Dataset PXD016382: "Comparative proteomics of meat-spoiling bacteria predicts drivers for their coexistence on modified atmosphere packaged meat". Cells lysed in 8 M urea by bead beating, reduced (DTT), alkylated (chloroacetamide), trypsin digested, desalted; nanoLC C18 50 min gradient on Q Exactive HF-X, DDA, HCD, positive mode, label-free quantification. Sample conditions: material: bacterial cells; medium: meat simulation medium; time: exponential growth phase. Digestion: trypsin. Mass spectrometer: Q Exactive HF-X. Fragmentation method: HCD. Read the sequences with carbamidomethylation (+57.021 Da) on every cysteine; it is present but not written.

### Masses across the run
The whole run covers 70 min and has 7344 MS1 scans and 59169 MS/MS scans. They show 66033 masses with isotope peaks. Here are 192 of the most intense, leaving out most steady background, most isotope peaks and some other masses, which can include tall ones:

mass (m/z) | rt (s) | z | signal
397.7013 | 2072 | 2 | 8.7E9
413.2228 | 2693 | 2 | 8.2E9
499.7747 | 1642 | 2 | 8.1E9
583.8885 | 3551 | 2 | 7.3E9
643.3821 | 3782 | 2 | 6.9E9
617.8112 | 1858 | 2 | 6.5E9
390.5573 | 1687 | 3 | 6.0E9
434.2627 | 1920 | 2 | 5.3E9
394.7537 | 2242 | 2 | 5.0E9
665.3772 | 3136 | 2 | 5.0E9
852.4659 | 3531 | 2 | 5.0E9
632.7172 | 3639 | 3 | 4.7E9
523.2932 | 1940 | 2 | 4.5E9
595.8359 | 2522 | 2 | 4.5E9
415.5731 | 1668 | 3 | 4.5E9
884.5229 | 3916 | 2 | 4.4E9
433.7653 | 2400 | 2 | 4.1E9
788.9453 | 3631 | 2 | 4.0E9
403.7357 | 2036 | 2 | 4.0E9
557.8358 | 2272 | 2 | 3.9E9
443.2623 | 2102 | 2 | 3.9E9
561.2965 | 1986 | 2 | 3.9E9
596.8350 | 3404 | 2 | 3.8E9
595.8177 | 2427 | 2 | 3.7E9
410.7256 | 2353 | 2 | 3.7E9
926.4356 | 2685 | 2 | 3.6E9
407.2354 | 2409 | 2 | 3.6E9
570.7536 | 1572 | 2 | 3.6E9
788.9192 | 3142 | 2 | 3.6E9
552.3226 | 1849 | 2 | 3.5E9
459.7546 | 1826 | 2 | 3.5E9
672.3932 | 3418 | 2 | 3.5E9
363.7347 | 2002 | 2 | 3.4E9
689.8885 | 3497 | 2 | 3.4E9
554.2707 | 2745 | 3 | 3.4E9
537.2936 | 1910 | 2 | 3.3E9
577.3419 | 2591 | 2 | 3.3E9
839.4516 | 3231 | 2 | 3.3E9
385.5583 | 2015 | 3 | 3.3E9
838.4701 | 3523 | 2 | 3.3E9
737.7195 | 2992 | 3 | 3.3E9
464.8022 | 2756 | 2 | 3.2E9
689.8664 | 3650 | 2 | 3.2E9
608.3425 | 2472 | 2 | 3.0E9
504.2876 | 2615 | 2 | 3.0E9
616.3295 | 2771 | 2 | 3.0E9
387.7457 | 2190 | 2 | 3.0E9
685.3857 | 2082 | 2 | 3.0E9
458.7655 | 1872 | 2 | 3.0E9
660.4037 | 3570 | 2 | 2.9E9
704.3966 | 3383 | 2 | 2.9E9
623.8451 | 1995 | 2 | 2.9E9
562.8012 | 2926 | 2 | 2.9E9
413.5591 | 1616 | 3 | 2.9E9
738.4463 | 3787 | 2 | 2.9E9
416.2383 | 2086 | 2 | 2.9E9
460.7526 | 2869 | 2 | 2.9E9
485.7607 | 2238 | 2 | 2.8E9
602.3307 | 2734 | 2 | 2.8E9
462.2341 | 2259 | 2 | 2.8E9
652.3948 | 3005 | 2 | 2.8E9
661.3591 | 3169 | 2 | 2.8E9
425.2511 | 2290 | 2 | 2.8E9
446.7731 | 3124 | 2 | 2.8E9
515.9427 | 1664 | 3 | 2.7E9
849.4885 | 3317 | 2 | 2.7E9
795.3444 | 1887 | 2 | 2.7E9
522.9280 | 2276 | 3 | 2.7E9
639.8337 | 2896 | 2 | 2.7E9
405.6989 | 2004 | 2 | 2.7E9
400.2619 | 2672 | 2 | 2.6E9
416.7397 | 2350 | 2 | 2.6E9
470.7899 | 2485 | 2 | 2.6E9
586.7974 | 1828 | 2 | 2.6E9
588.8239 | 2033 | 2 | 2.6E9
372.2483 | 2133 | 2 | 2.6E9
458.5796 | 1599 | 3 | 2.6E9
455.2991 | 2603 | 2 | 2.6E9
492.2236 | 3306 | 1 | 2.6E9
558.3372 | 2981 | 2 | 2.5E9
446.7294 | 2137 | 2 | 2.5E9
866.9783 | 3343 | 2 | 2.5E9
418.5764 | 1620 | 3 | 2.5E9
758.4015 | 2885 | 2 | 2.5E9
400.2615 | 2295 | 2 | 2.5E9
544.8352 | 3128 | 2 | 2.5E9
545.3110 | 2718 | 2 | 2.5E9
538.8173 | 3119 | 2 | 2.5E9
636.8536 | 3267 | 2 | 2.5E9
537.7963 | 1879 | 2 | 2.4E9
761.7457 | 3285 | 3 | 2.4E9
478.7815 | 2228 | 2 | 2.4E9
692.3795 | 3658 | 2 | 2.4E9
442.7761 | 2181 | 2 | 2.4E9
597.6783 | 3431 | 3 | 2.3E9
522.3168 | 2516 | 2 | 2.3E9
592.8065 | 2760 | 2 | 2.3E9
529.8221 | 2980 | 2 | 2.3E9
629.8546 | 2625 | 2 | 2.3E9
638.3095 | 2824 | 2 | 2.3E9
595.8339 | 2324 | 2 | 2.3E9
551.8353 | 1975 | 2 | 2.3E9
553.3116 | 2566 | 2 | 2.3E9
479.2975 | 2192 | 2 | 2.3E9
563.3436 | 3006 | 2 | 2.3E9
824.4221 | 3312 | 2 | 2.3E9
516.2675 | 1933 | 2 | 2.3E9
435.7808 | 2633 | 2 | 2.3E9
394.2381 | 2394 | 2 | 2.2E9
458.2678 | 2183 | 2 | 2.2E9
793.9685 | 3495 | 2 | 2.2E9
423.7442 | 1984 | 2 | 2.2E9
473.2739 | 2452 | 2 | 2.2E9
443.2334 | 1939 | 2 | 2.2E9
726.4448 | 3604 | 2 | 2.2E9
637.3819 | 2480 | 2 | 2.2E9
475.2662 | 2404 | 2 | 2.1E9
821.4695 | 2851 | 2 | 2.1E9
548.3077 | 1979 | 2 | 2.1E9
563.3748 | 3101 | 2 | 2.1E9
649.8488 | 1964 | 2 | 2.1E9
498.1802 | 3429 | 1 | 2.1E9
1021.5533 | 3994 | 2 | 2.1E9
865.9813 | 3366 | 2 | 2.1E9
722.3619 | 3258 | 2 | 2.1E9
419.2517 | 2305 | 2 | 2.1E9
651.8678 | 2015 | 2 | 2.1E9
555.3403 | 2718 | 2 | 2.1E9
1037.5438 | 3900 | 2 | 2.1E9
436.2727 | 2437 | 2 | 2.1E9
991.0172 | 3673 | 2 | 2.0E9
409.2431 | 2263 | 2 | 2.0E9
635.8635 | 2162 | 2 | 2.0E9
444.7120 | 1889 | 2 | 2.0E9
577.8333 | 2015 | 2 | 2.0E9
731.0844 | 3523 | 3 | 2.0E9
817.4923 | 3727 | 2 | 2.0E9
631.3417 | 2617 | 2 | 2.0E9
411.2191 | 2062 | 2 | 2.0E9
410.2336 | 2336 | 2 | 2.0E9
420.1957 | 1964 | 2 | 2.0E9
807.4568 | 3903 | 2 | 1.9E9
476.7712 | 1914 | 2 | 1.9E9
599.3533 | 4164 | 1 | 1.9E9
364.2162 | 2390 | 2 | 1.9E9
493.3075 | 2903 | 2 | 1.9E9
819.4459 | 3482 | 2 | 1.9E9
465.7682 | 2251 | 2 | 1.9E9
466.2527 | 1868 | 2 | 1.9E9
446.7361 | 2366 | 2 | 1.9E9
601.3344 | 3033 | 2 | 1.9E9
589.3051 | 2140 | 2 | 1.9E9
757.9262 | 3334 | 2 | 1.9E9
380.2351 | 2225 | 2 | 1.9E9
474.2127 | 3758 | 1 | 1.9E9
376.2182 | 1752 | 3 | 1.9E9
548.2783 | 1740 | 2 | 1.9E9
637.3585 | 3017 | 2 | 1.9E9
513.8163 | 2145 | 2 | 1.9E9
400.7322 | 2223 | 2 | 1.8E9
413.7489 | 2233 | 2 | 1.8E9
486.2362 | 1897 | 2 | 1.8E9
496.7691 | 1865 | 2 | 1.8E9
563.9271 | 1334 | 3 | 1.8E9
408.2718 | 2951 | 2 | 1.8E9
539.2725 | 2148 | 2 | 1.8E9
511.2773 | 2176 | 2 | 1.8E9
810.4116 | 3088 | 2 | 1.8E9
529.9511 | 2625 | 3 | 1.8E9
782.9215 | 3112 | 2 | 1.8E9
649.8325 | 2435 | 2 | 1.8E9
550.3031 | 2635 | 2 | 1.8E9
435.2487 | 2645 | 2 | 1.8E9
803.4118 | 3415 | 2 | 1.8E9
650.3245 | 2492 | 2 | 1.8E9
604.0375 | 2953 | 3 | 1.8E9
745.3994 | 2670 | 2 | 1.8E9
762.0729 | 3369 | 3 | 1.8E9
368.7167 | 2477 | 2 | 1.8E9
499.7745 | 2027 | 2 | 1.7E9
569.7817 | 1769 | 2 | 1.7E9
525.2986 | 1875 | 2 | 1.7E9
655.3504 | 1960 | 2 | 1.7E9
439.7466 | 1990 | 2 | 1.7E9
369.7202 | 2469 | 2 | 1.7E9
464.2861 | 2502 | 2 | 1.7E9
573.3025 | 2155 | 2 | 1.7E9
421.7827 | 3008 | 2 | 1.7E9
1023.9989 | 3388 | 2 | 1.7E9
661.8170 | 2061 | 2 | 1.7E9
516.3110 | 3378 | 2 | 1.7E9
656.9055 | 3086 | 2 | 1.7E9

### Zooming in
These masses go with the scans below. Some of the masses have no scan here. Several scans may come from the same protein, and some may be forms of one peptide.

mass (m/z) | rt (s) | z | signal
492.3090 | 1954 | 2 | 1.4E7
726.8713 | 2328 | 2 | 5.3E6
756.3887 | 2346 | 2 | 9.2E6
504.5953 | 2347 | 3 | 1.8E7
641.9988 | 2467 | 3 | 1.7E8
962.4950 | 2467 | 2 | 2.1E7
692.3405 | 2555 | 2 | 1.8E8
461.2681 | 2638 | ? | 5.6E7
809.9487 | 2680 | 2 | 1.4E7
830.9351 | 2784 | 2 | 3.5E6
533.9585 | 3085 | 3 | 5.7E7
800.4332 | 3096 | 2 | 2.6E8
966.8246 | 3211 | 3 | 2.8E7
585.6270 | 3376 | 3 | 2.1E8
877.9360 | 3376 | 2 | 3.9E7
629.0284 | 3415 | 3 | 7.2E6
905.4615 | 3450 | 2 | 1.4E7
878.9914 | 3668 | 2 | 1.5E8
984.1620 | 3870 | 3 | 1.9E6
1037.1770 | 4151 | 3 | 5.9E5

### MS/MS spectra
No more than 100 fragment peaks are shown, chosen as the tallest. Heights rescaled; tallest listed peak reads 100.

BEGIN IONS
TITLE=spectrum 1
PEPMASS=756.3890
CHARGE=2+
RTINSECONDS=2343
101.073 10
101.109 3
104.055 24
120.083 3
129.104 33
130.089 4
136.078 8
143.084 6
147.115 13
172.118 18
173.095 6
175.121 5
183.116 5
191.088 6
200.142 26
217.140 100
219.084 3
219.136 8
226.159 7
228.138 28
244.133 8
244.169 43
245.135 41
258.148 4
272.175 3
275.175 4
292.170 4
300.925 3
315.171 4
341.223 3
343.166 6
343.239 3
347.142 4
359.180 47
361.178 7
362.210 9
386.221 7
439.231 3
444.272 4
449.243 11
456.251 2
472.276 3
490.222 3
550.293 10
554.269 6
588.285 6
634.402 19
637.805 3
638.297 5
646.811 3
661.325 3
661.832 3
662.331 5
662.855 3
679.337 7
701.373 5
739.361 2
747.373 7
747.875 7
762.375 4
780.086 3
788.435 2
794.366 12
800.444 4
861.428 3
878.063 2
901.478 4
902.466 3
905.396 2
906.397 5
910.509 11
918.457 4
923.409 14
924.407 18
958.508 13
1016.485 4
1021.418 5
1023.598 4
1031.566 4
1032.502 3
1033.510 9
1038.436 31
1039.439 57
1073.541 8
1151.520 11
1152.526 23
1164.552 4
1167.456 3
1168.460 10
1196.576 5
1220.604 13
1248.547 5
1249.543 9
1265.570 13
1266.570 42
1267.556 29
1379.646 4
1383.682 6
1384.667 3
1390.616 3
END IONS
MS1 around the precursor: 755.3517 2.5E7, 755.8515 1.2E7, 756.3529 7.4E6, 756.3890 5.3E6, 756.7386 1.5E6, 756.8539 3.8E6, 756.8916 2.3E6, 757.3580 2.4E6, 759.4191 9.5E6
Annotated peaks: {"a1": 101.109, "imm F": 120.083, "imm Y": 136.078, "y1": 175.121, "y2": 272.175, "b2": 292.170, "y3": 386.221, "b4": 554.269, "y5": 588.285, "y6": 701.373, "precursor-H2O(2+)": 747.373, "precursor-NH3(2+)": 747.875, "y7": 800.444, "y8": 901.478, "y9": 958.508, "y10": 1073.541, "y11": 1220.604, "y12": 1383.682}
Proposed peptide: KYFDGTVISDNPR
Est. probability: 90%
Source protein: Alanine--tRNA ligase (alaS, A0A1D2KAI1)
Likely interfering peptide: MLNLDEDETSSQK [z=2] - y1 147.115, b2 245.135, y2 275.175, b3 359.180, y3 362.210, y4 449.243, y5 550.293, y6 679.337, y7 794.366, y8 923.409, y9 1038.436, y10 1151.520, y11 1265.570

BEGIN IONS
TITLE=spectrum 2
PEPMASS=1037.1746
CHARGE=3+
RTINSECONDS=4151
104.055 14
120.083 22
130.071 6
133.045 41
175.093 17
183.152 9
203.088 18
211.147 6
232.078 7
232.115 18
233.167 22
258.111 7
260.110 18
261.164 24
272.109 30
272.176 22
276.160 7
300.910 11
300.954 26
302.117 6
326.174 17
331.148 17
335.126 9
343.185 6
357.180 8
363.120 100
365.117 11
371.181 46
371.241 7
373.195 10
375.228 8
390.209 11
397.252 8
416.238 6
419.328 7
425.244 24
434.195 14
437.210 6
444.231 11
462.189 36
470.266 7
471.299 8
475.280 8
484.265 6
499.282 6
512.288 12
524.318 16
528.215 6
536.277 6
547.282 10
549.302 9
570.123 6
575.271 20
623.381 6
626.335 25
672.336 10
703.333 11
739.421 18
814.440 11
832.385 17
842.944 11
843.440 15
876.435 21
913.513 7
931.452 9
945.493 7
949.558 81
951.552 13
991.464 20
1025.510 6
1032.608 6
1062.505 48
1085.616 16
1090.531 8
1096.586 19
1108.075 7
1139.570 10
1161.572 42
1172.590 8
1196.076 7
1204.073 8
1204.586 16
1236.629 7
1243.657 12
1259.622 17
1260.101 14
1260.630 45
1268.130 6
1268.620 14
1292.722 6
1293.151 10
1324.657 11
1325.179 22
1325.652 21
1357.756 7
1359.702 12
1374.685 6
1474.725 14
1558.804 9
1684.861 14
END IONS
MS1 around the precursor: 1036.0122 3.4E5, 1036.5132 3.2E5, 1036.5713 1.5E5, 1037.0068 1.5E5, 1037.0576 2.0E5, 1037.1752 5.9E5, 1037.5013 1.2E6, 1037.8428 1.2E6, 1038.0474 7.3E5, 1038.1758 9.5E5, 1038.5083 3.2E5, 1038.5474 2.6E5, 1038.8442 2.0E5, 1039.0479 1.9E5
Annotated peaks: {"imm M": 104.055, "imm F": 120.083, "y2-NH3(2+)": 130.071, "imm C(cam)": 133.045, "a2": 175.093, "b2": 203.088, "y2": 276.160, "int(ACV)": 331.148, "a3": 335.126, "int(QEV)": 357.180, "b3": 363.120, "int(CVL)": 373.195, "y3": 375.228, "a4": 434.195, "int(ACVL)": 444.231, "b4": 462.189, "int(VLQE)": 470.266, "y8(2+)": 475.280, "y4": 512.288, "a5": 547.282, "b5": 575.271, "y5": 626.335, "b6": 703.333, "y6": 739.421, "b7": 832.385, "b8": 931.452, "y8": 949.558, "y17(2+)": 1025.510, "y9": 1096.586, "y19(2+)": 1139.570, "y20(2+)": 1204.073, "y10": 1243.657, "y21-NH3(2+)": 1259.622, "y21(2+)": 1268.130, "y22(2+)": 1324.657, "y13": 1558.804}
Proposed peptide: MACVLQEVETNFESDLFM[+15.9949]PIINHVEK
Est. probability: 99%
Source protein: Alanine--tRNA ligase (alaS, A0A1D2KAI1)

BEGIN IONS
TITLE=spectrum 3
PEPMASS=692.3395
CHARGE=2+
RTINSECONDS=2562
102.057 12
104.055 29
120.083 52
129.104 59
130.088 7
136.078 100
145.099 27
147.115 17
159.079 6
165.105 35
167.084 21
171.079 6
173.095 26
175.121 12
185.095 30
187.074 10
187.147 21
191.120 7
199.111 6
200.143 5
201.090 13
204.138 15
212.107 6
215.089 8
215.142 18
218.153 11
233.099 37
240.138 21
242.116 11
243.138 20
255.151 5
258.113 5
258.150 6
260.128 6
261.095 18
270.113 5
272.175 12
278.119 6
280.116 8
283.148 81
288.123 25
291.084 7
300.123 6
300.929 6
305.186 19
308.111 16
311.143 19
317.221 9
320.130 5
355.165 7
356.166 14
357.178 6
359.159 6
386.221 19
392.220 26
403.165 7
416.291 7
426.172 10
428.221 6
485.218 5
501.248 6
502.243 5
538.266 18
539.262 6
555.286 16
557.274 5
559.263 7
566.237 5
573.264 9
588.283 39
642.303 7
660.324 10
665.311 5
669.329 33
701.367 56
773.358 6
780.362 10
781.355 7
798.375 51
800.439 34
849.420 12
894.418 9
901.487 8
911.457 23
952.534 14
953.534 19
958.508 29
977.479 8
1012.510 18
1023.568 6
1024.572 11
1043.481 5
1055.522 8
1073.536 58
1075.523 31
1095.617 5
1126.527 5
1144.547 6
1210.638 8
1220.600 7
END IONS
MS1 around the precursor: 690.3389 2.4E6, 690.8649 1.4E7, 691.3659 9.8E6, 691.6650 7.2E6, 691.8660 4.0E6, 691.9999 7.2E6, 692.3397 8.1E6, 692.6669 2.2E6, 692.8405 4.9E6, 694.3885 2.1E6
Relative to scan 1, the neutral mass is about 128.10 Da lighter. Shared peaks include that scan's y3, y5, y6, y7, y8, y9, y10 and y11. Shifted by that mass: scan 1's b4 to 426.172 (b3 here).
Annotated peaks: {"imm F": 120.083, "imm Y": 136.078, "y1": 175.121, "int(GTV-H2O)": 240.138, "y2-NH3": 255.151, "int(GTV)": 258.150, "y2": 272.175, "a2": 283.148, "b2": 311.143, "int(FDG)": 320.130, "y3": 386.221, "b3": 426.172, "y4": 501.248, "b5-H2O": 566.237, "y5": 588.283, "y6": 701.367, "y7": 800.439, "y8": 901.487, "y9": 958.508, "y10-H2O": 1055.522, "y10": 1073.536, "y11": 1220.600}
Proposed peptide: YFDGTVISDNPR
Est. probability: 99%
Source protein: Alanine--tRNA ligase (alaS, A0A1D2KAI1)
Likely interfering peptide: TADAAGYDTVVLGK [z=2] - y1 147.115, b2 173.095, y2 204.138, b3 288.123, y3 317.221, b4 359.159, y4 416.291

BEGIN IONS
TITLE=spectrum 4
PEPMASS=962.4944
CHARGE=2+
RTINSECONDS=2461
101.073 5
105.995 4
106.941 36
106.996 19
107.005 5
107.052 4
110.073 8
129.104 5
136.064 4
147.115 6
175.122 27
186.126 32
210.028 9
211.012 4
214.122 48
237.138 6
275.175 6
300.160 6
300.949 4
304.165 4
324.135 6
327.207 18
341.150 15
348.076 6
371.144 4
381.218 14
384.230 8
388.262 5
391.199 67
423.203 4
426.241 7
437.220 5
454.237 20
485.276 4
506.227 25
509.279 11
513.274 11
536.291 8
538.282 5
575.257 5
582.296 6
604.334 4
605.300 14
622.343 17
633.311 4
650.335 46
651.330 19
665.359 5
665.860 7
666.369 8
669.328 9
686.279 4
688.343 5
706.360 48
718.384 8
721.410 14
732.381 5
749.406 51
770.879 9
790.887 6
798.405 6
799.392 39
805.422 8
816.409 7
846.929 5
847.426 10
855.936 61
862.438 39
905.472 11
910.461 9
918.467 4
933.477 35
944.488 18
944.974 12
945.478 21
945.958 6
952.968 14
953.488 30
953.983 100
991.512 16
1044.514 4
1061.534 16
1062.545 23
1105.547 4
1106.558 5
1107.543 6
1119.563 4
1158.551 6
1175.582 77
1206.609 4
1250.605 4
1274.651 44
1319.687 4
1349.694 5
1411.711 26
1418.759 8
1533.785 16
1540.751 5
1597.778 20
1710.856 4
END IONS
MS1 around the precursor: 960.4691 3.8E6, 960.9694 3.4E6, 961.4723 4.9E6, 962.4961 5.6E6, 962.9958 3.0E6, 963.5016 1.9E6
Annotated peaks: {"imm Q": 101.073, "imm H": 110.073, "y1": 175.122, "a2": 186.126, "b2": 214.122, "int(HV)": 237.138, "int(LGE)": 300.160, "y2": 304.165, "int(GEH)": 324.135, "b3": 327.207, "b4": 384.230, "y3": 391.199, "int(GEHV)": 423.203, "int(LGEH)": 437.220, "a5": 485.276, "y4": 506.227, "b5": 513.274, "y5": 605.300, "a6": 622.343, "b6-NH3": 633.311, "b6": 650.335, "y13(2+)": 706.360, "y6": 718.384, "a7": 721.410, "b7-NH3": 732.381, "b7": 749.406, "y14(2+)": 770.879, "y15-NH3(2+)": 790.887, "y15(2+)": 799.392, "y7": 805.422, "y16-H2O(2+)": 846.929, "y16-NH3(2+)": 847.426, "y16(2+)": 855.936, "y8": 862.438, "y17(2+)": 905.472, "y9": 933.477, "precursor-H2O(2+)": 953.488, "precursor-NH3(2+)": 953.983, "b9": 991.512, "y10-NH3": 1044.514, "y10": 1061.534, "b10": 1062.545, "b11": 1119.563, "y11-NH3": 1158.551, "y11": 1175.582, "b12": 1206.609, "y12": 1274.651, "b13": 1319.687, "y13": 1411.711, "b14": 1418.759, "b15": 1533.785, "y14": 1540.751, "y15": 1597.778, "y16": 1710.856}
Proposed peptide: NVLGEHVNQAGSLVDSER
Est. probability: 99%
Source protein: Alanine--tRNA ligase (alaS, A0A1D2KAI1)

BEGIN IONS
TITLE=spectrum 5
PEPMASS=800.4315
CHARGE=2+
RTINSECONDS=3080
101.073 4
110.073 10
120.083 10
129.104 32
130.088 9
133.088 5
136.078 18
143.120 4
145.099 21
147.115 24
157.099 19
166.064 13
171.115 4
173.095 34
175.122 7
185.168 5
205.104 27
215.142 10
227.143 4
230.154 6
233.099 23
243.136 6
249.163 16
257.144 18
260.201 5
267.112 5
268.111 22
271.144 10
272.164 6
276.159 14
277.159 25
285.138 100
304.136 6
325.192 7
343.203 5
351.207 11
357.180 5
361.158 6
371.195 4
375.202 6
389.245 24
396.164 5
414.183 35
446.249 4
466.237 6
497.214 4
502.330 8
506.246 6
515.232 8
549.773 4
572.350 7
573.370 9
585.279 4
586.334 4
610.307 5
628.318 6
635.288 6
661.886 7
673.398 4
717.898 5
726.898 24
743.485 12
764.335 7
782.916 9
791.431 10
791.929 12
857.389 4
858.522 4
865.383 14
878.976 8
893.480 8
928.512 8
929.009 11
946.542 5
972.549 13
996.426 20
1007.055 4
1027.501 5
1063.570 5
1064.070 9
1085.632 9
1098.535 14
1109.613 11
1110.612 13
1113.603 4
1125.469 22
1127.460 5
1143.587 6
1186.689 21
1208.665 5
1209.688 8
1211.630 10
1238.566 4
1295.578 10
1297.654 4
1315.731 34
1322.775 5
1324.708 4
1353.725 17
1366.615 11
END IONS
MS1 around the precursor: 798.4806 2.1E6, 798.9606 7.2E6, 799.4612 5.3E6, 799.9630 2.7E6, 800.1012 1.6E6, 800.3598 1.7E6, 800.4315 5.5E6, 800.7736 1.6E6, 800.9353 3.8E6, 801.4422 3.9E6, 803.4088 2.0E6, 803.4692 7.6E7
Annotated peaks: {"imm H": 110.073, "imm F": 120.083, "y1-H2O": 129.104, "y1-NH3": 130.088, "y1": 147.115, "a2": 257.144, "y2": 276.159, "b2": 285.138, "int(DGLA)": 357.180, "y3": 389.245, "b3": 414.183, "y4": 502.330, "b4": 515.232, "b10(2+)": 549.773, "y5": 573.370, "b5-H2O": 610.307, "b5": 628.318, "y13-H2O(2+)": 717.898, "y13(2+)": 726.898, "precursor-H2O(2+)": 791.431, "precursor-H2O(2+)+i": 791.929, "b7": 857.389, "y9": 972.549, "b9": 1027.501, "y10": 1085.632, "b10": 1098.535, "y11": 1186.689, "b11": 1211.630, "y12": 1315.731, "b12": 1324.708}
Proposed peptide: FHETLNDGLAILEK
Est. probability: 99%
Source protein: Alanine--tRNA ligase (alaS, A0A1D2KAI1)
Likely interfering peptide: TMAGLEMTEEMAER [z=2] - y1 175.122, b2 233.099, b3 304.136, b4 361.158, y3 375.202, y4 506.246, y5 635.288, y6 764.335, y7 865.383, y8 996.426, y9 1125.469, y11 1295.578, y12 1366.615

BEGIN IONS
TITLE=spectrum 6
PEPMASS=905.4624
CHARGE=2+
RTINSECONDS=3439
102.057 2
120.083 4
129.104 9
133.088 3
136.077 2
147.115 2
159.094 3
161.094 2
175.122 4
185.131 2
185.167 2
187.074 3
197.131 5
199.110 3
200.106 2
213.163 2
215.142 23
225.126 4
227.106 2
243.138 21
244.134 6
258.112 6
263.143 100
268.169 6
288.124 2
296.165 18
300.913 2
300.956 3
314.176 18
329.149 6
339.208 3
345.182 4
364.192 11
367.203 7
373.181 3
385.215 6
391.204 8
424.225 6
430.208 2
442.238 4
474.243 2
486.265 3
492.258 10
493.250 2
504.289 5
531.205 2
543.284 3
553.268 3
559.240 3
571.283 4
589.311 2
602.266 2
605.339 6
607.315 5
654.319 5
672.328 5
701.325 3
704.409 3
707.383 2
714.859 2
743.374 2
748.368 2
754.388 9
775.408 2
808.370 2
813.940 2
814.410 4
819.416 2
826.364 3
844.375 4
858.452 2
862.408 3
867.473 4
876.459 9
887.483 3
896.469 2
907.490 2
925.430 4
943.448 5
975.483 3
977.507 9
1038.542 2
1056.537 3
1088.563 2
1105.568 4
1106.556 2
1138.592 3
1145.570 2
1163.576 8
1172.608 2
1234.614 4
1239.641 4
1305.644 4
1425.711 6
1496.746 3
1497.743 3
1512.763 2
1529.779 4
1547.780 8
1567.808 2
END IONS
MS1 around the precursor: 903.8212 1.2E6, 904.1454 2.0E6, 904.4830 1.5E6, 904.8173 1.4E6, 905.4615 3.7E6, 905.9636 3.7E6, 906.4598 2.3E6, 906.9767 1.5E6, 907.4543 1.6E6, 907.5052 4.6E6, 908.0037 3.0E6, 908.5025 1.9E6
Annotated peaks: {"a1": 102.057, "imm F": 120.083, "int(LA)": 185.131, "int(VI-CO)": 185.167, "int(GE)": 187.074, "int(TP)": 199.110, "int(AAG)": 200.106, "int(VI)": 213.163, "a2": 215.142, "b2-H2O": 225.126, "b2": 243.138, "int(DK)": 244.134, "int(AGE)": 258.112, "y2": 263.143, "int(GET)": 288.124, "b3-H2O": 296.165, "b3": 314.176, "int(AAGE)": 329.149, "int(DKT)": 345.182, "y3": 364.192, "b4-H2O": 367.203, "b4": 385.215, "int(FDK)": 391.204, "b5-H2O": 424.225, "b5": 442.238, "int(IFDK)": 504.289, "a6": 543.284, "b6-H2O": 553.268, "b6": 571.283, "y5-H2O": 589.311, "y5": 607.315, "b7-H2O": 654.319, "b7": 672.328, "b14-H2O(2+)": 714.859, "y6": 754.388, "b16-NH3(2+)": 814.410, "b9-H2O": 826.364, "b9": 844.375, "y7": 867.473, "b10": 943.448, "b11": 1056.537, "y10": 1138.592, "y11": 1239.641, "y13": 1425.711, "y14": 1496.746, "y14+i": 1497.743, "b15-H2O": 1529.779, "b15": 1547.780}
Proposed peptide: ELAAGETGDVIFDKTPF
Est. probability: 99%
Source protein: Alanine--tRNA ligase (alaS, A0A1D2KAI1)

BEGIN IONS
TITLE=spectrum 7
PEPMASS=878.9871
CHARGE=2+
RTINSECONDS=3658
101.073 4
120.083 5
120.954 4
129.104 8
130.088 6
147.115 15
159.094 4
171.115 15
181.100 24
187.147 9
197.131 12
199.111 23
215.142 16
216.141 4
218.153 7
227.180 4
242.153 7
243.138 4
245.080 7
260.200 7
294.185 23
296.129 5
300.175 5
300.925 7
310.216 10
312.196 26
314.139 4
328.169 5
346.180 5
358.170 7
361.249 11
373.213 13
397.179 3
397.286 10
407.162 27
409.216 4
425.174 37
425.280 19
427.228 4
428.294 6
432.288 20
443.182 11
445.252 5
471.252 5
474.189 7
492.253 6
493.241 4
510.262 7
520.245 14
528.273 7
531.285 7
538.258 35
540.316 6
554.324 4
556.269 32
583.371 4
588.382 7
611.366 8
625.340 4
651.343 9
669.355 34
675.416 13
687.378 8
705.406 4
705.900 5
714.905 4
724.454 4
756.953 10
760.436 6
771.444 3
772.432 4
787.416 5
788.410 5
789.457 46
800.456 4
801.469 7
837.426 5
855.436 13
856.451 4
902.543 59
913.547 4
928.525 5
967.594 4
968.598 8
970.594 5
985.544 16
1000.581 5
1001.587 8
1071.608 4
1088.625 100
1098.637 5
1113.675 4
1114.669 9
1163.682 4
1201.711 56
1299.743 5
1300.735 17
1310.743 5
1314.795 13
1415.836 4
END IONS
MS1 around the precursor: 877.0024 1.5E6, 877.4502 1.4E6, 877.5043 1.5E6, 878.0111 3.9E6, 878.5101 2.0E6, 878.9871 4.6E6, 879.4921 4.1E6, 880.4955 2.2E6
Annotated peaks: {"y1-H2O": 129.104, "y1-NH3": 130.088, "y1": 147.115, "imm W": 159.094, "int(VA)": 171.115, "int(PT-H2O)": 181.100, "int(TL-CO)": 187.147, "int(TL-H2O)": 197.131, "int(PT)": 199.111, "int(TL)": 215.142, "int(LL)": 227.180, "b2": 245.080, "y2": 260.200, "int(PTL-H2O)": 294.185, "int(LW)": 300.175, "int(PTL)": 312.196, "a3": 314.139, "y3": 361.249, "b4-H2O": 425.174, "int(PTLL)": 425.280, "int(DPTL)": 427.228, "y4": 432.288, "b4": 443.182, "a5": 528.273, "b5-H2O": 538.258, "b5": 556.269, "y6": 588.382, "int(PTLLW)": 611.366, "b6-H2O": 651.343, "b6": 669.355, "y7": 675.416, "int(PTLLWI)": 724.454, "y14(2+)": 756.953, "y8-H2O": 771.444, "y8-NH3": 772.432, "y8": 789.457, "b7-H2O": 837.426, "b7": 855.436, "y9": 902.543, "y10": 1088.625, "y11": 1201.711, "y12": 1314.795, "y13": 1415.836}
Proposed peptide: EDPTLLWINSGVATLK
Est. probability: 99%
Source protein: Alanine--tRNA ligase (alaS, A0A1D2KAI1)

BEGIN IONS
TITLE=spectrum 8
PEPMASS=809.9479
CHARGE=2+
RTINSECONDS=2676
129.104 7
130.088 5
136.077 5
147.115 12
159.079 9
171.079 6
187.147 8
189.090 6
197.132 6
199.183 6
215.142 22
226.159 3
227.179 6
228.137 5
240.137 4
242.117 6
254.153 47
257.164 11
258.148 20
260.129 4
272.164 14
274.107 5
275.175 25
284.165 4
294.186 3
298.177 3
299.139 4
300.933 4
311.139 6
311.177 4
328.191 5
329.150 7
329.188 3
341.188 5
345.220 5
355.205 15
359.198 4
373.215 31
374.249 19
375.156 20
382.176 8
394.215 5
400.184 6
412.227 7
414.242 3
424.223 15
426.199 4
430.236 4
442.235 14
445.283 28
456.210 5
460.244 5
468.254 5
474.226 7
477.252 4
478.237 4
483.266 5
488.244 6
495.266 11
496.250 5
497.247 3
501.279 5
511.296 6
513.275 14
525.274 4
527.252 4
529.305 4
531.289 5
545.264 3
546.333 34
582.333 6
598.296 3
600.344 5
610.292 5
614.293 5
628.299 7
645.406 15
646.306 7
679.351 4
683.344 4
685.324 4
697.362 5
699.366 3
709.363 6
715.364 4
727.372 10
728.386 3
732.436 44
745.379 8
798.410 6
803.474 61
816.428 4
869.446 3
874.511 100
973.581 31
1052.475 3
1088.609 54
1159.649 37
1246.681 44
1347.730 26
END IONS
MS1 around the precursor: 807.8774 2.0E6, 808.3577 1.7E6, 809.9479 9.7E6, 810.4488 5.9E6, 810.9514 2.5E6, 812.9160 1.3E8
Annotated peaks: {"y1-H2O": 129.104, "y1-NH3": 130.088, "y1": 147.115, "b2": 159.079, "int(TS-H2O)": 171.079, "int(TI-CO)": 187.147, "int(TS)": 189.090, "int(TI-H2O)": 197.132, "int(TI)": 215.142, "int(VQ)": 228.137, "int(TSA-H2O)": 242.117, "b3-H2O": 254.153, "y2-H2O": 257.164, "y2-NH3": 258.148, "int(TSA)": 260.129, "b3": 272.164, "int(SAD)": 274.107, "y2": 275.175, "int(VAAS)": 329.188, "a4": 345.220, "b4-H2O": 355.205, "int(ASVT)": 359.198, "b4": 373.215, "y3": 374.249, "int(TSAD)": 375.156, "b5-H2O": 442.235, "y4": 445.283, "b5": 460.244, "b6-H2O": 513.275, "y5-NH3": 529.305, "b6": 531.289, "y5": 546.333, "b7-H2O": 628.299, "y6": 645.406, "b8-H2O": 727.372, "y7": 732.436, "b8": 745.379, "b9-H2O": 798.410, "y8": 803.474, "b9": 816.428, "b10-H2O": 869.446, "y9": 874.511, "y10": 973.581, "y11": 1088.609, "y12": 1159.649, "y13": 1246.681, "y14": 1347.730}
Proposed peptide: GTITSADVAASVTAVQK
Est. probability: 99%
Source protein: Alanine--tRNA ligase (alaS, A0A1D2KAI1)

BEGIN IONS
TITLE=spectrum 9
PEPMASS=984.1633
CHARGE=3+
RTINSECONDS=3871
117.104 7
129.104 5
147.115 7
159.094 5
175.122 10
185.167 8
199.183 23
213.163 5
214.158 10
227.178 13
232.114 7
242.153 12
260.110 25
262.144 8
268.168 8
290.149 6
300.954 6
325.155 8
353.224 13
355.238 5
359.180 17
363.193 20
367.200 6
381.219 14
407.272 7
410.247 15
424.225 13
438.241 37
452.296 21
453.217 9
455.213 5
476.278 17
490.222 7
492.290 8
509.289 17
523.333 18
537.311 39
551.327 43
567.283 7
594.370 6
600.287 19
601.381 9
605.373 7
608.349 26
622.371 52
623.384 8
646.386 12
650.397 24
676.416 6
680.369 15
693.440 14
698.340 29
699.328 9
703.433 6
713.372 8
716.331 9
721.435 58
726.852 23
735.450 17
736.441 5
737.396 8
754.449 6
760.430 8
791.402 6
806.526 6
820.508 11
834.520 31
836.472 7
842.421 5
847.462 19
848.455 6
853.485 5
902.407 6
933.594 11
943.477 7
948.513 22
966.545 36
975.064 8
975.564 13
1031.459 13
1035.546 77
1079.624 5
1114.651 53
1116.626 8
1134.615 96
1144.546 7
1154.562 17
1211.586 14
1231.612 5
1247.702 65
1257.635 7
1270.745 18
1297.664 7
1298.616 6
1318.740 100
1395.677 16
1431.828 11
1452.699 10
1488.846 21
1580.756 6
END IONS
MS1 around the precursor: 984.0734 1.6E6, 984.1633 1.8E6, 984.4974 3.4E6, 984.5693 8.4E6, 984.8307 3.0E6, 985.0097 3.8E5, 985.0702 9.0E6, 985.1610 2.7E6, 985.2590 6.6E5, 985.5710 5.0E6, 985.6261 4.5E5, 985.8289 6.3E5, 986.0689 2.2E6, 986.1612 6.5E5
Annotated peaks: {"imm W": 159.094, "y1": 175.122, "a2": 199.183, "b2": 227.178, "y2": 290.149, "y3": 453.217, "y4": 600.287, "y12(2+)": 698.340, "y5": 713.372, "y13(2+)": 726.852, "y6": 842.421, "y9": 1154.562, "y10": 1211.586, "b10": 1257.635, "y11": 1298.616, "y12": 1395.677, "y13": 1452.699, "y15": 1580.756}
Proposed peptide: IIPIEDNFWEIGAGPSGPNTEIFYDR
Est. probability: 90%
Source protein: Alanine--tRNA ligase (alaS, A0A1D2KAI1)

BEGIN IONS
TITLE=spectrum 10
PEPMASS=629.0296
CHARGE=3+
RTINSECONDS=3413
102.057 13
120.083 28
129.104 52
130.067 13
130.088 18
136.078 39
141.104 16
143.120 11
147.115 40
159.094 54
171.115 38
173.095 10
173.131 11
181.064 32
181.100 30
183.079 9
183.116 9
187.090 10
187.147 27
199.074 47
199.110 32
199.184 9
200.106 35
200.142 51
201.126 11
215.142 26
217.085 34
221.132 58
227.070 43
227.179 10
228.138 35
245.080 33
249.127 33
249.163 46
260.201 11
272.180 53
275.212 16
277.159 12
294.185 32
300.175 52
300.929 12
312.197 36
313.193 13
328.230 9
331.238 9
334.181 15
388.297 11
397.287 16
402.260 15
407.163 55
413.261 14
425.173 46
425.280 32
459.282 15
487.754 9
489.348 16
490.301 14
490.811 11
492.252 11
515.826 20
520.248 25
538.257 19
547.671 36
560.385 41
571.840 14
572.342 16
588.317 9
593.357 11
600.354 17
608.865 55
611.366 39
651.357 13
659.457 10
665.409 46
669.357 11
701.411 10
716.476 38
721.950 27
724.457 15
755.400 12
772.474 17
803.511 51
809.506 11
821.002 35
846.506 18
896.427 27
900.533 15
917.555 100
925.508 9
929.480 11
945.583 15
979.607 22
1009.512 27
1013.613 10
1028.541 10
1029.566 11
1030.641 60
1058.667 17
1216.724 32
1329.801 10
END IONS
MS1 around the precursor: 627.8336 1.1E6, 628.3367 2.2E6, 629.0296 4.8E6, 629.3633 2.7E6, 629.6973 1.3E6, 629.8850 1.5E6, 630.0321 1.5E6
Compared with scan 7, the neutral mass is about 128.11 Da heavier. The peaks in common include scan 7's b2, b6 and y1. Shifted by that mass: scan 7's y3 to 489.348 (y4 here), y4 to 560.385 (y5 here), y6 to 716.476 (y7 here), y7 to 803.511 (y8 here), y8 to 917.555 (y9 here).
Annotated peaks: {"a1": 102.057, "y1-H2O": 129.104, "y1-NH3": 130.088, "int(VA-CO)": 143.120, "y1": 147.115, "imm W": 159.094, "int(VA)": 171.115, "int(AT)": 173.095, "int(PT-H2O)": 181.100, "int(TL-CO)": 187.147, "int(PT)": 199.110, "int(LL-CO)": 199.184, "int(IN-CO)": 200.142, "int(TL)": 215.142, "a2": 217.085, "b2-H2O": 227.070, "int(LL)": 227.179, "int(IN)": 228.138, "b2": 245.080, "y5-NH3(2+)": 272.180, "y2": 275.212, "int(PTL-H2O)": 294.185, "int(LW)": 300.175, "int(PTL)": 312.197, "int(TLL)": 328.230, "y3": 388.297, "y8(2+)": 402.260, "int(LLW)": 413.261, "b4-H2O": 425.173, "int(PTLL)": 425.280, "y9(2+)": 459.282, "y4": 489.348, "y10(2+)": 515.826, "b5-H2O": 538.257, "y15(3+)": 547.671, "y5": 560.385, "y11-NH3(2+)": 600.354, "y11(2+)": 608.865, "int(PTLLW)": 611.366, "y6": 659.457, "y12(2+)": 665.409, "b6": 669.357, "y7": 716.476, "y13(2+)": 721.950, "y14(2+)": 772.474, "y8": 803.511, "y15(2+)": 821.002, "y9-NH3": 900.533, "y9": 917.555, "y10-NH3": 1013.613, "y10": 1030.641, "y11": 1216.724, "y12": 1329.801}
Proposed peptide: EDPTLLWINSGVATLKK
Est. probability: 99%
Source protein: Alanine--tRNA ligase (alaS, A0A1D2KAI1)

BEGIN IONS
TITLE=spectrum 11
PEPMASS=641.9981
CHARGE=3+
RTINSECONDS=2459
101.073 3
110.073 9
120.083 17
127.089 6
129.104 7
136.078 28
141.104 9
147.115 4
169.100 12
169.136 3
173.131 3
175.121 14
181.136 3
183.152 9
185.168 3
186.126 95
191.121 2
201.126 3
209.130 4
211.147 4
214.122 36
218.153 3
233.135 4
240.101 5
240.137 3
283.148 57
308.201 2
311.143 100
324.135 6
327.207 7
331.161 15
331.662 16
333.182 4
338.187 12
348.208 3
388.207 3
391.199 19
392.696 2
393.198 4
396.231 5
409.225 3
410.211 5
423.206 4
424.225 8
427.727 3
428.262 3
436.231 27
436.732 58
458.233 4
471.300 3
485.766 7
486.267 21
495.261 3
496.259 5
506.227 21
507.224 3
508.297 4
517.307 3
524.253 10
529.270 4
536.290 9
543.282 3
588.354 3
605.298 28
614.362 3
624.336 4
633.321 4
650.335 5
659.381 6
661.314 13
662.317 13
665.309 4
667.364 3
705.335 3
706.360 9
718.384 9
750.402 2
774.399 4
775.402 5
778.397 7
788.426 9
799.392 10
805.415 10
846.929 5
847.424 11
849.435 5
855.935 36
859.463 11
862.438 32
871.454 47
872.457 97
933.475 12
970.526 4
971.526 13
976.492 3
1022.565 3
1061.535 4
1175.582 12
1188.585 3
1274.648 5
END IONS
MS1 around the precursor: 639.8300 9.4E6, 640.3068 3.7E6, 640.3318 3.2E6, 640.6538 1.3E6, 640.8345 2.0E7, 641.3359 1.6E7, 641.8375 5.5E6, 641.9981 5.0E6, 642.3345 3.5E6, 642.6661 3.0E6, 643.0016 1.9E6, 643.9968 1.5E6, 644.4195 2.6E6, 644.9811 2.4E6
The same neutral mass as scan 4, in a different charge state and at about the same time. Shared peaks include scan 4's y8, y9, y10, y11, y12, y13(2+), y15(2+) and y16(2+).
Annotated peaks: {"imm Q": 101.073, "imm H": 110.073, "y1": 175.121, "a2": 186.126, "b2": 214.122, "int(GEH)": 324.135, "b3": 327.207, "y3": 391.199, "y8-NH3(2+)": 423.206, "y9-H2O(2+)": 458.233, "b5-H2O": 495.261, "b9(2+)": 496.259, "y4": 506.227, "y5": 605.298, "b6": 650.335, "y13(2+)": 706.360, "y6": 718.384, "y15(2+)": 799.392, "y7": 805.415, "y16-H2O(2+)": 846.929, "y16-NH3(2+)": 847.424, "y16(2+)": 855.935, "y8": 862.438, "y9": 933.475, "y10": 1061.535, "y11": 1175.582, "b12-H2O": 1188.585, "y12": 1274.648}
Proposed peptide: NVLGEHVNQAGSLVDSER
Est. probability: 99%
Source protein: Alanine--tRNA ligase (alaS, A0A1D2KAI1)
Likely interfering peptide: YFVPIHGEYR [z=2] - b2 311.143, y2 338.187, b3 410.211, y4 524.253, y5 661.314, y6 774.399, y7 871.454, y8 970.526

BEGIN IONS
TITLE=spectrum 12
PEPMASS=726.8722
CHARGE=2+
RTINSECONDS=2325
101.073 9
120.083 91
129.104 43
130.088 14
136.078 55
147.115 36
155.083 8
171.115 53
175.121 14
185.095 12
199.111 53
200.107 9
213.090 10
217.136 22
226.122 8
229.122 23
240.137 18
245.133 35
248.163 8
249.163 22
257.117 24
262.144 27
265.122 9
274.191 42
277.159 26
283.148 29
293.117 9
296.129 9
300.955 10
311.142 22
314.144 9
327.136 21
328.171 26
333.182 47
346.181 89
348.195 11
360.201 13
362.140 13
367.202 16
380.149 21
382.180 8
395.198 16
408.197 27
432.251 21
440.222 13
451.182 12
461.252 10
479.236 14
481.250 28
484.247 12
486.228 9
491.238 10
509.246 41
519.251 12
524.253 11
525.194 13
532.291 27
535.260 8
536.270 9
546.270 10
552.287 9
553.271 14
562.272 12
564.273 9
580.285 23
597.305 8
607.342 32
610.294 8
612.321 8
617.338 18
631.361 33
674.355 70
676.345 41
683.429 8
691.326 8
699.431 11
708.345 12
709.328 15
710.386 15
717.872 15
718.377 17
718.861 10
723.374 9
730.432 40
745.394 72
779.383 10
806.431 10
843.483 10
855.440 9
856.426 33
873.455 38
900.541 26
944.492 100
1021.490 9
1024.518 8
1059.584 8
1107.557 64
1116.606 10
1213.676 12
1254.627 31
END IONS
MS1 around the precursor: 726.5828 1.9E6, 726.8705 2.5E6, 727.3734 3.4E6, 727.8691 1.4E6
Annotated peaks: {"imm Q": 101.073, "imm F": 120.083, "y1-H2O": 129.104, "y1-NH3": 130.088, "imm Y": 136.078, "y1": 147.115, "a2": 171.115, "b2": 199.111, "int(AQ)": 200.107, "int(PF-CO)": 217.136, "int(PF)": 245.133, "y2": 262.144, "int(FY-CO)": 283.148, "int(FY)": 311.142, "b3-H2O": 328.171, "y3": 333.182, "b3": 346.181, "int(FYA)": 382.180, "int(PFY)": 408.197, "y4": 432.251, "int(PFYA)": 479.236, "a4": 481.250, "b4-H2O": 491.238, "b4": 509.246, "a5": 552.287, "b5-H2O": 562.272, "b5": 580.285, "y6": 617.338, "y7": 674.355, "y13(2+)": 676.345, "b6": 708.345, "y8": 745.394, "b7": 779.383, "y9-H2O": 855.440, "y9-NH3": 856.426, "y9": 873.455, "y10": 944.492, "b10": 1021.490, "y11": 1107.557, "y12": 1254.627}
Proposed peptide: TPFYAQAGGQVADK
Est. probability: 99%
Source protein: Alanine--tRNA ligase (alaS, A0A1D2KAI1)

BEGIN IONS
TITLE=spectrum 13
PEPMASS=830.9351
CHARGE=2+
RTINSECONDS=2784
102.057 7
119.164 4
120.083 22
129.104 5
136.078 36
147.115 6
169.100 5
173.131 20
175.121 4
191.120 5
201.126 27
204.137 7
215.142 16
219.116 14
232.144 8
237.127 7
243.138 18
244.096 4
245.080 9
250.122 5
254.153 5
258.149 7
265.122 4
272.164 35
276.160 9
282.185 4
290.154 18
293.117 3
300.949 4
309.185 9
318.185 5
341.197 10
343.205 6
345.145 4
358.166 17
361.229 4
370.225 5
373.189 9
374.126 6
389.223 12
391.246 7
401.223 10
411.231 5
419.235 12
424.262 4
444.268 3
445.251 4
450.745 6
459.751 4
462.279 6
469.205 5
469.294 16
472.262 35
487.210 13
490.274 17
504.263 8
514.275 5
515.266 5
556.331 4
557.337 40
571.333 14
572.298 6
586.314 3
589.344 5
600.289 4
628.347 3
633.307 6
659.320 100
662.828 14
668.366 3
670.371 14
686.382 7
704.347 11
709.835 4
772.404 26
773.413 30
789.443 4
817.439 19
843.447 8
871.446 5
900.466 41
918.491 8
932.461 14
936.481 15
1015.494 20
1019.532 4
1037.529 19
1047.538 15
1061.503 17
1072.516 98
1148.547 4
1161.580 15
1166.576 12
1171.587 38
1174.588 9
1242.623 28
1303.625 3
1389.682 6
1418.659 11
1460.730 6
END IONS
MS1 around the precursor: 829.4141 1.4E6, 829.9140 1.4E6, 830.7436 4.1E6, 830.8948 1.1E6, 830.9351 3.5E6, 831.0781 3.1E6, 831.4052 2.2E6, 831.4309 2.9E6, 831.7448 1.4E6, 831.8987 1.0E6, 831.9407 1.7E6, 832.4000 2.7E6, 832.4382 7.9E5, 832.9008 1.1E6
Annotated peaks: {"imm E": 102.057, "imm F": 120.083, "a2": 173.131, "y1": 175.121, "int(AF-CO)": 191.120, "b2": 201.126, "int(AF)": 219.116, "y2": 232.144, "int(NE)": 244.096, "b3-H2O": 254.153, "b3": 272.164, "int(ALP)": 282.185, "int(AFA)": 290.154, "int(VAF)": 318.185, "int(VAFA)": 389.223, "b4-H2O": 401.223, "b4": 419.235, "a5": 462.279, "b5-H2O": 472.262, "b5": 490.274, "b6-H2O": 571.333, "b6": 589.344, "y6": 659.320, "y7": 772.404, "y8": 843.447, "b10-H2O": 871.446, "y9": 900.466, "y10": 1015.494, "y11": 1072.516, "y12": 1171.587, "y13": 1242.623, "y15": 1460.730}
Proposed peptide: TVAFAVGDGALPSNEGR
Est. probability: 90%
Source protein: Alanine--tRNA ligase (alaS, A0A1D2KAI1)
Likely interfering peptide: RNVVSNFTENYETYSEPAIEK [z=3] - y1 147.115, y2 276.160, b3 370.225, b4 469.294, b5 556.331, y5 557.337, b6 670.371, y6 686.382, y7 773.413, b7 817.439, b8 918.491, y8 936.481, y9 1037.529, b9 1047.538, b10 1161.580, y10 1166.576

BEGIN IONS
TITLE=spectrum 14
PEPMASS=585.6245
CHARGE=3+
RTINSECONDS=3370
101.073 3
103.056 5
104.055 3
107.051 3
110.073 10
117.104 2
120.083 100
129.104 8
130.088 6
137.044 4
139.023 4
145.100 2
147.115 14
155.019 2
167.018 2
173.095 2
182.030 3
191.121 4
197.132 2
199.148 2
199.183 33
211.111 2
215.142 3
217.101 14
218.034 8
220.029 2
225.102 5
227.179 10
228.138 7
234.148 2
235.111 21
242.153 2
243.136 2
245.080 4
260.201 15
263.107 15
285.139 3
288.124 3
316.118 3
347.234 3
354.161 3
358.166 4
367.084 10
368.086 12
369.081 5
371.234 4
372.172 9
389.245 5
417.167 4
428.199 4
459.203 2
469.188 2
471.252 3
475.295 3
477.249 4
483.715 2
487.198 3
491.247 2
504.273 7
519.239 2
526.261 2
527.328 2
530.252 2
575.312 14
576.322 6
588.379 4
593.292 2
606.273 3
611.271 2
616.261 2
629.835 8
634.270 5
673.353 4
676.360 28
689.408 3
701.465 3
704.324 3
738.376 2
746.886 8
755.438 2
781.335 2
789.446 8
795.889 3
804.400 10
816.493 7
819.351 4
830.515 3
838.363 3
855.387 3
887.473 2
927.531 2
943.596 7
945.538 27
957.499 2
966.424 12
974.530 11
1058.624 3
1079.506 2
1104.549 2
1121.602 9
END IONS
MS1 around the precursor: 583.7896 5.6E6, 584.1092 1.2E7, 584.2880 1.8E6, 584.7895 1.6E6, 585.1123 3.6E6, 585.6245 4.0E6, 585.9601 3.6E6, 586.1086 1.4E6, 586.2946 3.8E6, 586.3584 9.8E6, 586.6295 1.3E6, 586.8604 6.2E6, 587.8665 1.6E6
Annotated peaks: {"imm Q": 101.073, "imm H": 110.073, "imm F": 120.083, "y1-H2O": 129.104, "y1-NH3": 130.088, "int(TA-CO)": 145.100, "y1": 147.115, "int(TA)": 173.095, "int(IT-H2O)": 197.132, "int(IT)": 215.142, "int(SH)": 225.102, "a2": 235.111, "int(QI)": 242.153, "int(EL)": 243.136, "int(DE)": 245.080, "y2": 260.201, "b2": 263.107, "int(HF)": 285.139, "int(TAD)": 288.124, "int(ADE)": 316.118, "int(FSH-H2O)": 354.161, "int(DEL)": 358.166, "y3-H2O": 371.234, "int(FSH)": 372.172, "y3": 389.245, "int(TADE)": 417.167, "b8(2+)": 483.715, "int(DFSH)": 487.198, "y4": 504.273, "int(FSHF)": 519.239, "y5": 575.312, "a5": 606.273, "b5-H2O": 616.261, "y11(2+)": 629.835, "b5": 634.270, "y12(2+)": 673.353, "y6": 676.360, "y13-NH3(2+)": 738.376, "y13(2+)": 746.886, "b6": 781.335, "y7": 789.446, "y14-NH3(2+)": 795.889, "y14(2+)": 804.400, "b7": 838.363, "y9-NH3": 957.499, "b8": 966.424, "y9": 974.530, "b9": 1079.506, "y10": 1121.602}
Proposed peptide: FDFSHFGQITADELK
Est. probability: 99%
Source protein: Alanine--tRNA ligase (alaS, A0A1D2KAI1)

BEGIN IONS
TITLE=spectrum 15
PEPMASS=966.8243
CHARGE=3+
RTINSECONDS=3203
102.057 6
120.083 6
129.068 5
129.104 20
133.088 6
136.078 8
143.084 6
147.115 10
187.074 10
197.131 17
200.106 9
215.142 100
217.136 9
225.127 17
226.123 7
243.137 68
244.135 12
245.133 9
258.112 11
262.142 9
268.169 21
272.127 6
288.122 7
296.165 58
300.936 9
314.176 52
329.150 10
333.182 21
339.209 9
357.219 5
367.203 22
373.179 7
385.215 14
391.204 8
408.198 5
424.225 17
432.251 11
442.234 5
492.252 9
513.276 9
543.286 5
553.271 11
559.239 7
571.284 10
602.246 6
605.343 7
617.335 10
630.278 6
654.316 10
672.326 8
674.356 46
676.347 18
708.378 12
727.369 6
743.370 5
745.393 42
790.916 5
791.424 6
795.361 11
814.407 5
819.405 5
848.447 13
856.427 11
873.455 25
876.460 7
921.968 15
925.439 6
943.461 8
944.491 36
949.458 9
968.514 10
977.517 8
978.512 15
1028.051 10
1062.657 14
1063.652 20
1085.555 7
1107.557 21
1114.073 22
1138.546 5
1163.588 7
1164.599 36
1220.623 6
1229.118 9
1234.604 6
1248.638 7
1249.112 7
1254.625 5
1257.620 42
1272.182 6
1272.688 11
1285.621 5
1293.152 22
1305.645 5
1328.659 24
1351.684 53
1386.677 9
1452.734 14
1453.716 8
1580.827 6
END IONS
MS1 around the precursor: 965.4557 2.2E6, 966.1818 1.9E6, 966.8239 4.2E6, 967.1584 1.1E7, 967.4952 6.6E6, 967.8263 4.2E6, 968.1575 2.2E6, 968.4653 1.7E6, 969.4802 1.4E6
Relative to scan 6, this peptide measures about 1088.54 Da heavier. Recurring here: that scan's b2, b3, b4, b5, b6, b7 and b10. Moved by the same mass: that scan's y2 to 1351.684 (y13 here), y3 to 1452.734 (y14 here).
Annotated peaks: {"a1": 102.057, "imm F": 120.083, "int(AG)": 129.068, "y1-H2O": 129.104, "imm Y": 136.078, "int(AA)": 143.084, "y1": 147.115, "int(GE)": 187.074, "int(AQ)": 200.106, "a2": 215.142, "int(PF-CO)": 217.136, "b2-H2O": 225.127, "b2": 243.137, "y2-H2O": 244.135, "int(PF)": 245.133, "int(AGE)": 258.112, "y2": 262.142, "int(GDV)": 272.127, "int(GET)": 288.122, "b3-H2O": 296.165, "b3": 314.176, "int(AAGE)": 329.150, "y3": 333.182, "a4": 357.219, "b4-H2O": 367.203, "int(TGDV)": 373.179, "b4": 385.215, "int(FDK)": 391.204, "int(PFY)": 408.198, "b5-H2O": 424.225, "y4": 432.251, "b5": 442.234, "int(FDKT)": 492.252, "y5-NH3": 543.286, "b6-H2O": 553.271, "b6": 571.284, "y6": 617.335, "b7-H2O": 654.316, "b7": 672.326, "y7": 674.356, "y13(2+)": 676.347, "y8": 745.393, "y15(2+)": 790.916, "y15(2+)+i": 791.424, "b16-NH3(2+)": 814.407, "y9-NH3": 856.427, "y9": 873.455, "y17(2+)": 921.968, "b10-H2O": 925.439, "b10": 943.461, "y10": 944.491, "y18(2+)": 978.512, "y19(2+)": 1028.051, "y20(2+)": 1085.555, "y11": 1107.557, "y21(2+)": 1114.073, "y22(2+)": 1164.599, "y23(2+)": 1229.118, "y24-H2O(2+)": 1248.638, "y24-NH3(2+)": 1249.112, "y12": 1254.625, "y24(2+)": 1257.620, "y25(2+)": 1293.152, "y26(2+)": 1328.659, "y13": 1351.684, "y14": 1452.734, "y15": 1580.827}
Proposed peptide: ELAAGETGDVIFDKTPFYAQAGGQVADK
Est. probability: 99%
Source protein: Alanine--tRNA ligase (alaS, A0A1D2KAI1)

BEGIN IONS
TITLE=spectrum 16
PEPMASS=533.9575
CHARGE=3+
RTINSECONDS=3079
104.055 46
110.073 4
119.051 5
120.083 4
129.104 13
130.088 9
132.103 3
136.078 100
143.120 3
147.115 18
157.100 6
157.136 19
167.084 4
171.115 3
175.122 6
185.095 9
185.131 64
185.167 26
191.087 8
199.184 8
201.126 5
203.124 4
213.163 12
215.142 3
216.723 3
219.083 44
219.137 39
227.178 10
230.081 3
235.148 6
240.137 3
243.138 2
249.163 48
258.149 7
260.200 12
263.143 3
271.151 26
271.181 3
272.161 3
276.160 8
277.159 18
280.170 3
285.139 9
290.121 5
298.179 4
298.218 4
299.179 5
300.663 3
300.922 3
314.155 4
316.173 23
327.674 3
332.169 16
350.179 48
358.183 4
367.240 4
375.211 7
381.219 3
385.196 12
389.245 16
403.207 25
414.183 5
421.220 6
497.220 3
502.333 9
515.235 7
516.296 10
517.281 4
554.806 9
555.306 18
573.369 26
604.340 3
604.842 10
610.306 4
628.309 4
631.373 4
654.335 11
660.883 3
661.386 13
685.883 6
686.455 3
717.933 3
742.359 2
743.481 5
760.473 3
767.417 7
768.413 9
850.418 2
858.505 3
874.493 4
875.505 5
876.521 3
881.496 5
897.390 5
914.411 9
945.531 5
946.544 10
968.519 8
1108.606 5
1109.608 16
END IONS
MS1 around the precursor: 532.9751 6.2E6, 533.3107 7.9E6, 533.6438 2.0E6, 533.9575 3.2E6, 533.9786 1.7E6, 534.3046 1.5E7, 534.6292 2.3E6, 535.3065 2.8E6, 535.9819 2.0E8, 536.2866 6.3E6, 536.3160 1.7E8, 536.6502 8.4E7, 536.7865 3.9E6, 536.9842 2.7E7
Same neutral mass as scan 5, at another charge and at about the same time. Recurring here: that scan's b2, b3, b4, y1, y2, y3, y4 and y5.
Annotated peaks: {"imm H": 110.073, "imm F": 120.083, "y1-H2O": 129.104, "y1-NH3": 130.088, "y1": 147.115, "y2-H2O": 258.149, "y2": 276.160, "b2": 285.139, "y3": 389.245, "b3": 414.183, "b4-H2O": 497.220, "y4": 502.333, "b4": 515.235, "y5": 573.369, "b5-H2O": 610.306, "y6": 686.455, "b6": 742.359, "y7": 743.481, "y8": 858.505, "b8-NH3": 897.390, "b8": 914.411}
Proposed peptide: FHETLNDGLAILEK
Est. probability: 99%
Source protein: Alanine--tRNA ligase (alaS, A0A1D2KAI1)

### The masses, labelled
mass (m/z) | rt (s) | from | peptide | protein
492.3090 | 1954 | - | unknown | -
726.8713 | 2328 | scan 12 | TPFYAQAGGQVADK | alaS
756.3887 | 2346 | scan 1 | KYFDGTVISDNPR | alaS
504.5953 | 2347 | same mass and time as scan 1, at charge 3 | KYFDGTVISDNPR | alaS
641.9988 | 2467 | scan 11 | NVLGEHVNQAGSLVDSER | alaS
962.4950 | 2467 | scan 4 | NVLGEHVNQAGSLVDSER | alaS
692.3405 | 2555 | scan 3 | YFDGTVISDNPR | alaS
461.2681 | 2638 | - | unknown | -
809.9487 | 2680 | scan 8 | GTITSADVAASVTAVQK | alaS
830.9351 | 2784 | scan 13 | TVAFAVGDGALPSNEGR | alaS
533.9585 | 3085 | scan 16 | FHETLNDGLAILEK | alaS
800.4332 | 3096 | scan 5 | FHETLNDGLAILEK | alaS
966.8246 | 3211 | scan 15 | ELAAGETGDVIFDKTPFYAQAGGQVADK | alaS
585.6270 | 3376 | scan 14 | FDFSHFGQITADELK | alaS
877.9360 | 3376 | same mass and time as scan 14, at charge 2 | FDFSHFGQITADELK | alaS
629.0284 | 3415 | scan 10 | EDPTLLWINSGVATLKK | alaS
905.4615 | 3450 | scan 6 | ELAAGETGDVIFDKTPF | alaS
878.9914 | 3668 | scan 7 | EDPTLLWINSGVATLK | alaS
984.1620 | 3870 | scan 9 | IIPIEDNFWEIGAGPSGPNTEIFYDR | alaS
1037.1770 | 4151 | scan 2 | MACVLQEVETNFESDLFM[+15.9949]PIINHVEK | alaS

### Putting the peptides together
- Scans 1, 2, 3, 4, 5, 6, 7, 8, 9, 10, 11, 12, 13, 14, 15 and 16: 14 peptides of Alanine--tRNA ligase (alaS, A0A1D2KAI1). These scans cover residues 34-62, 150-175, 237-262, 288-304, 365-378, 487-531, 582-599 and 602-616 of its 881 residues.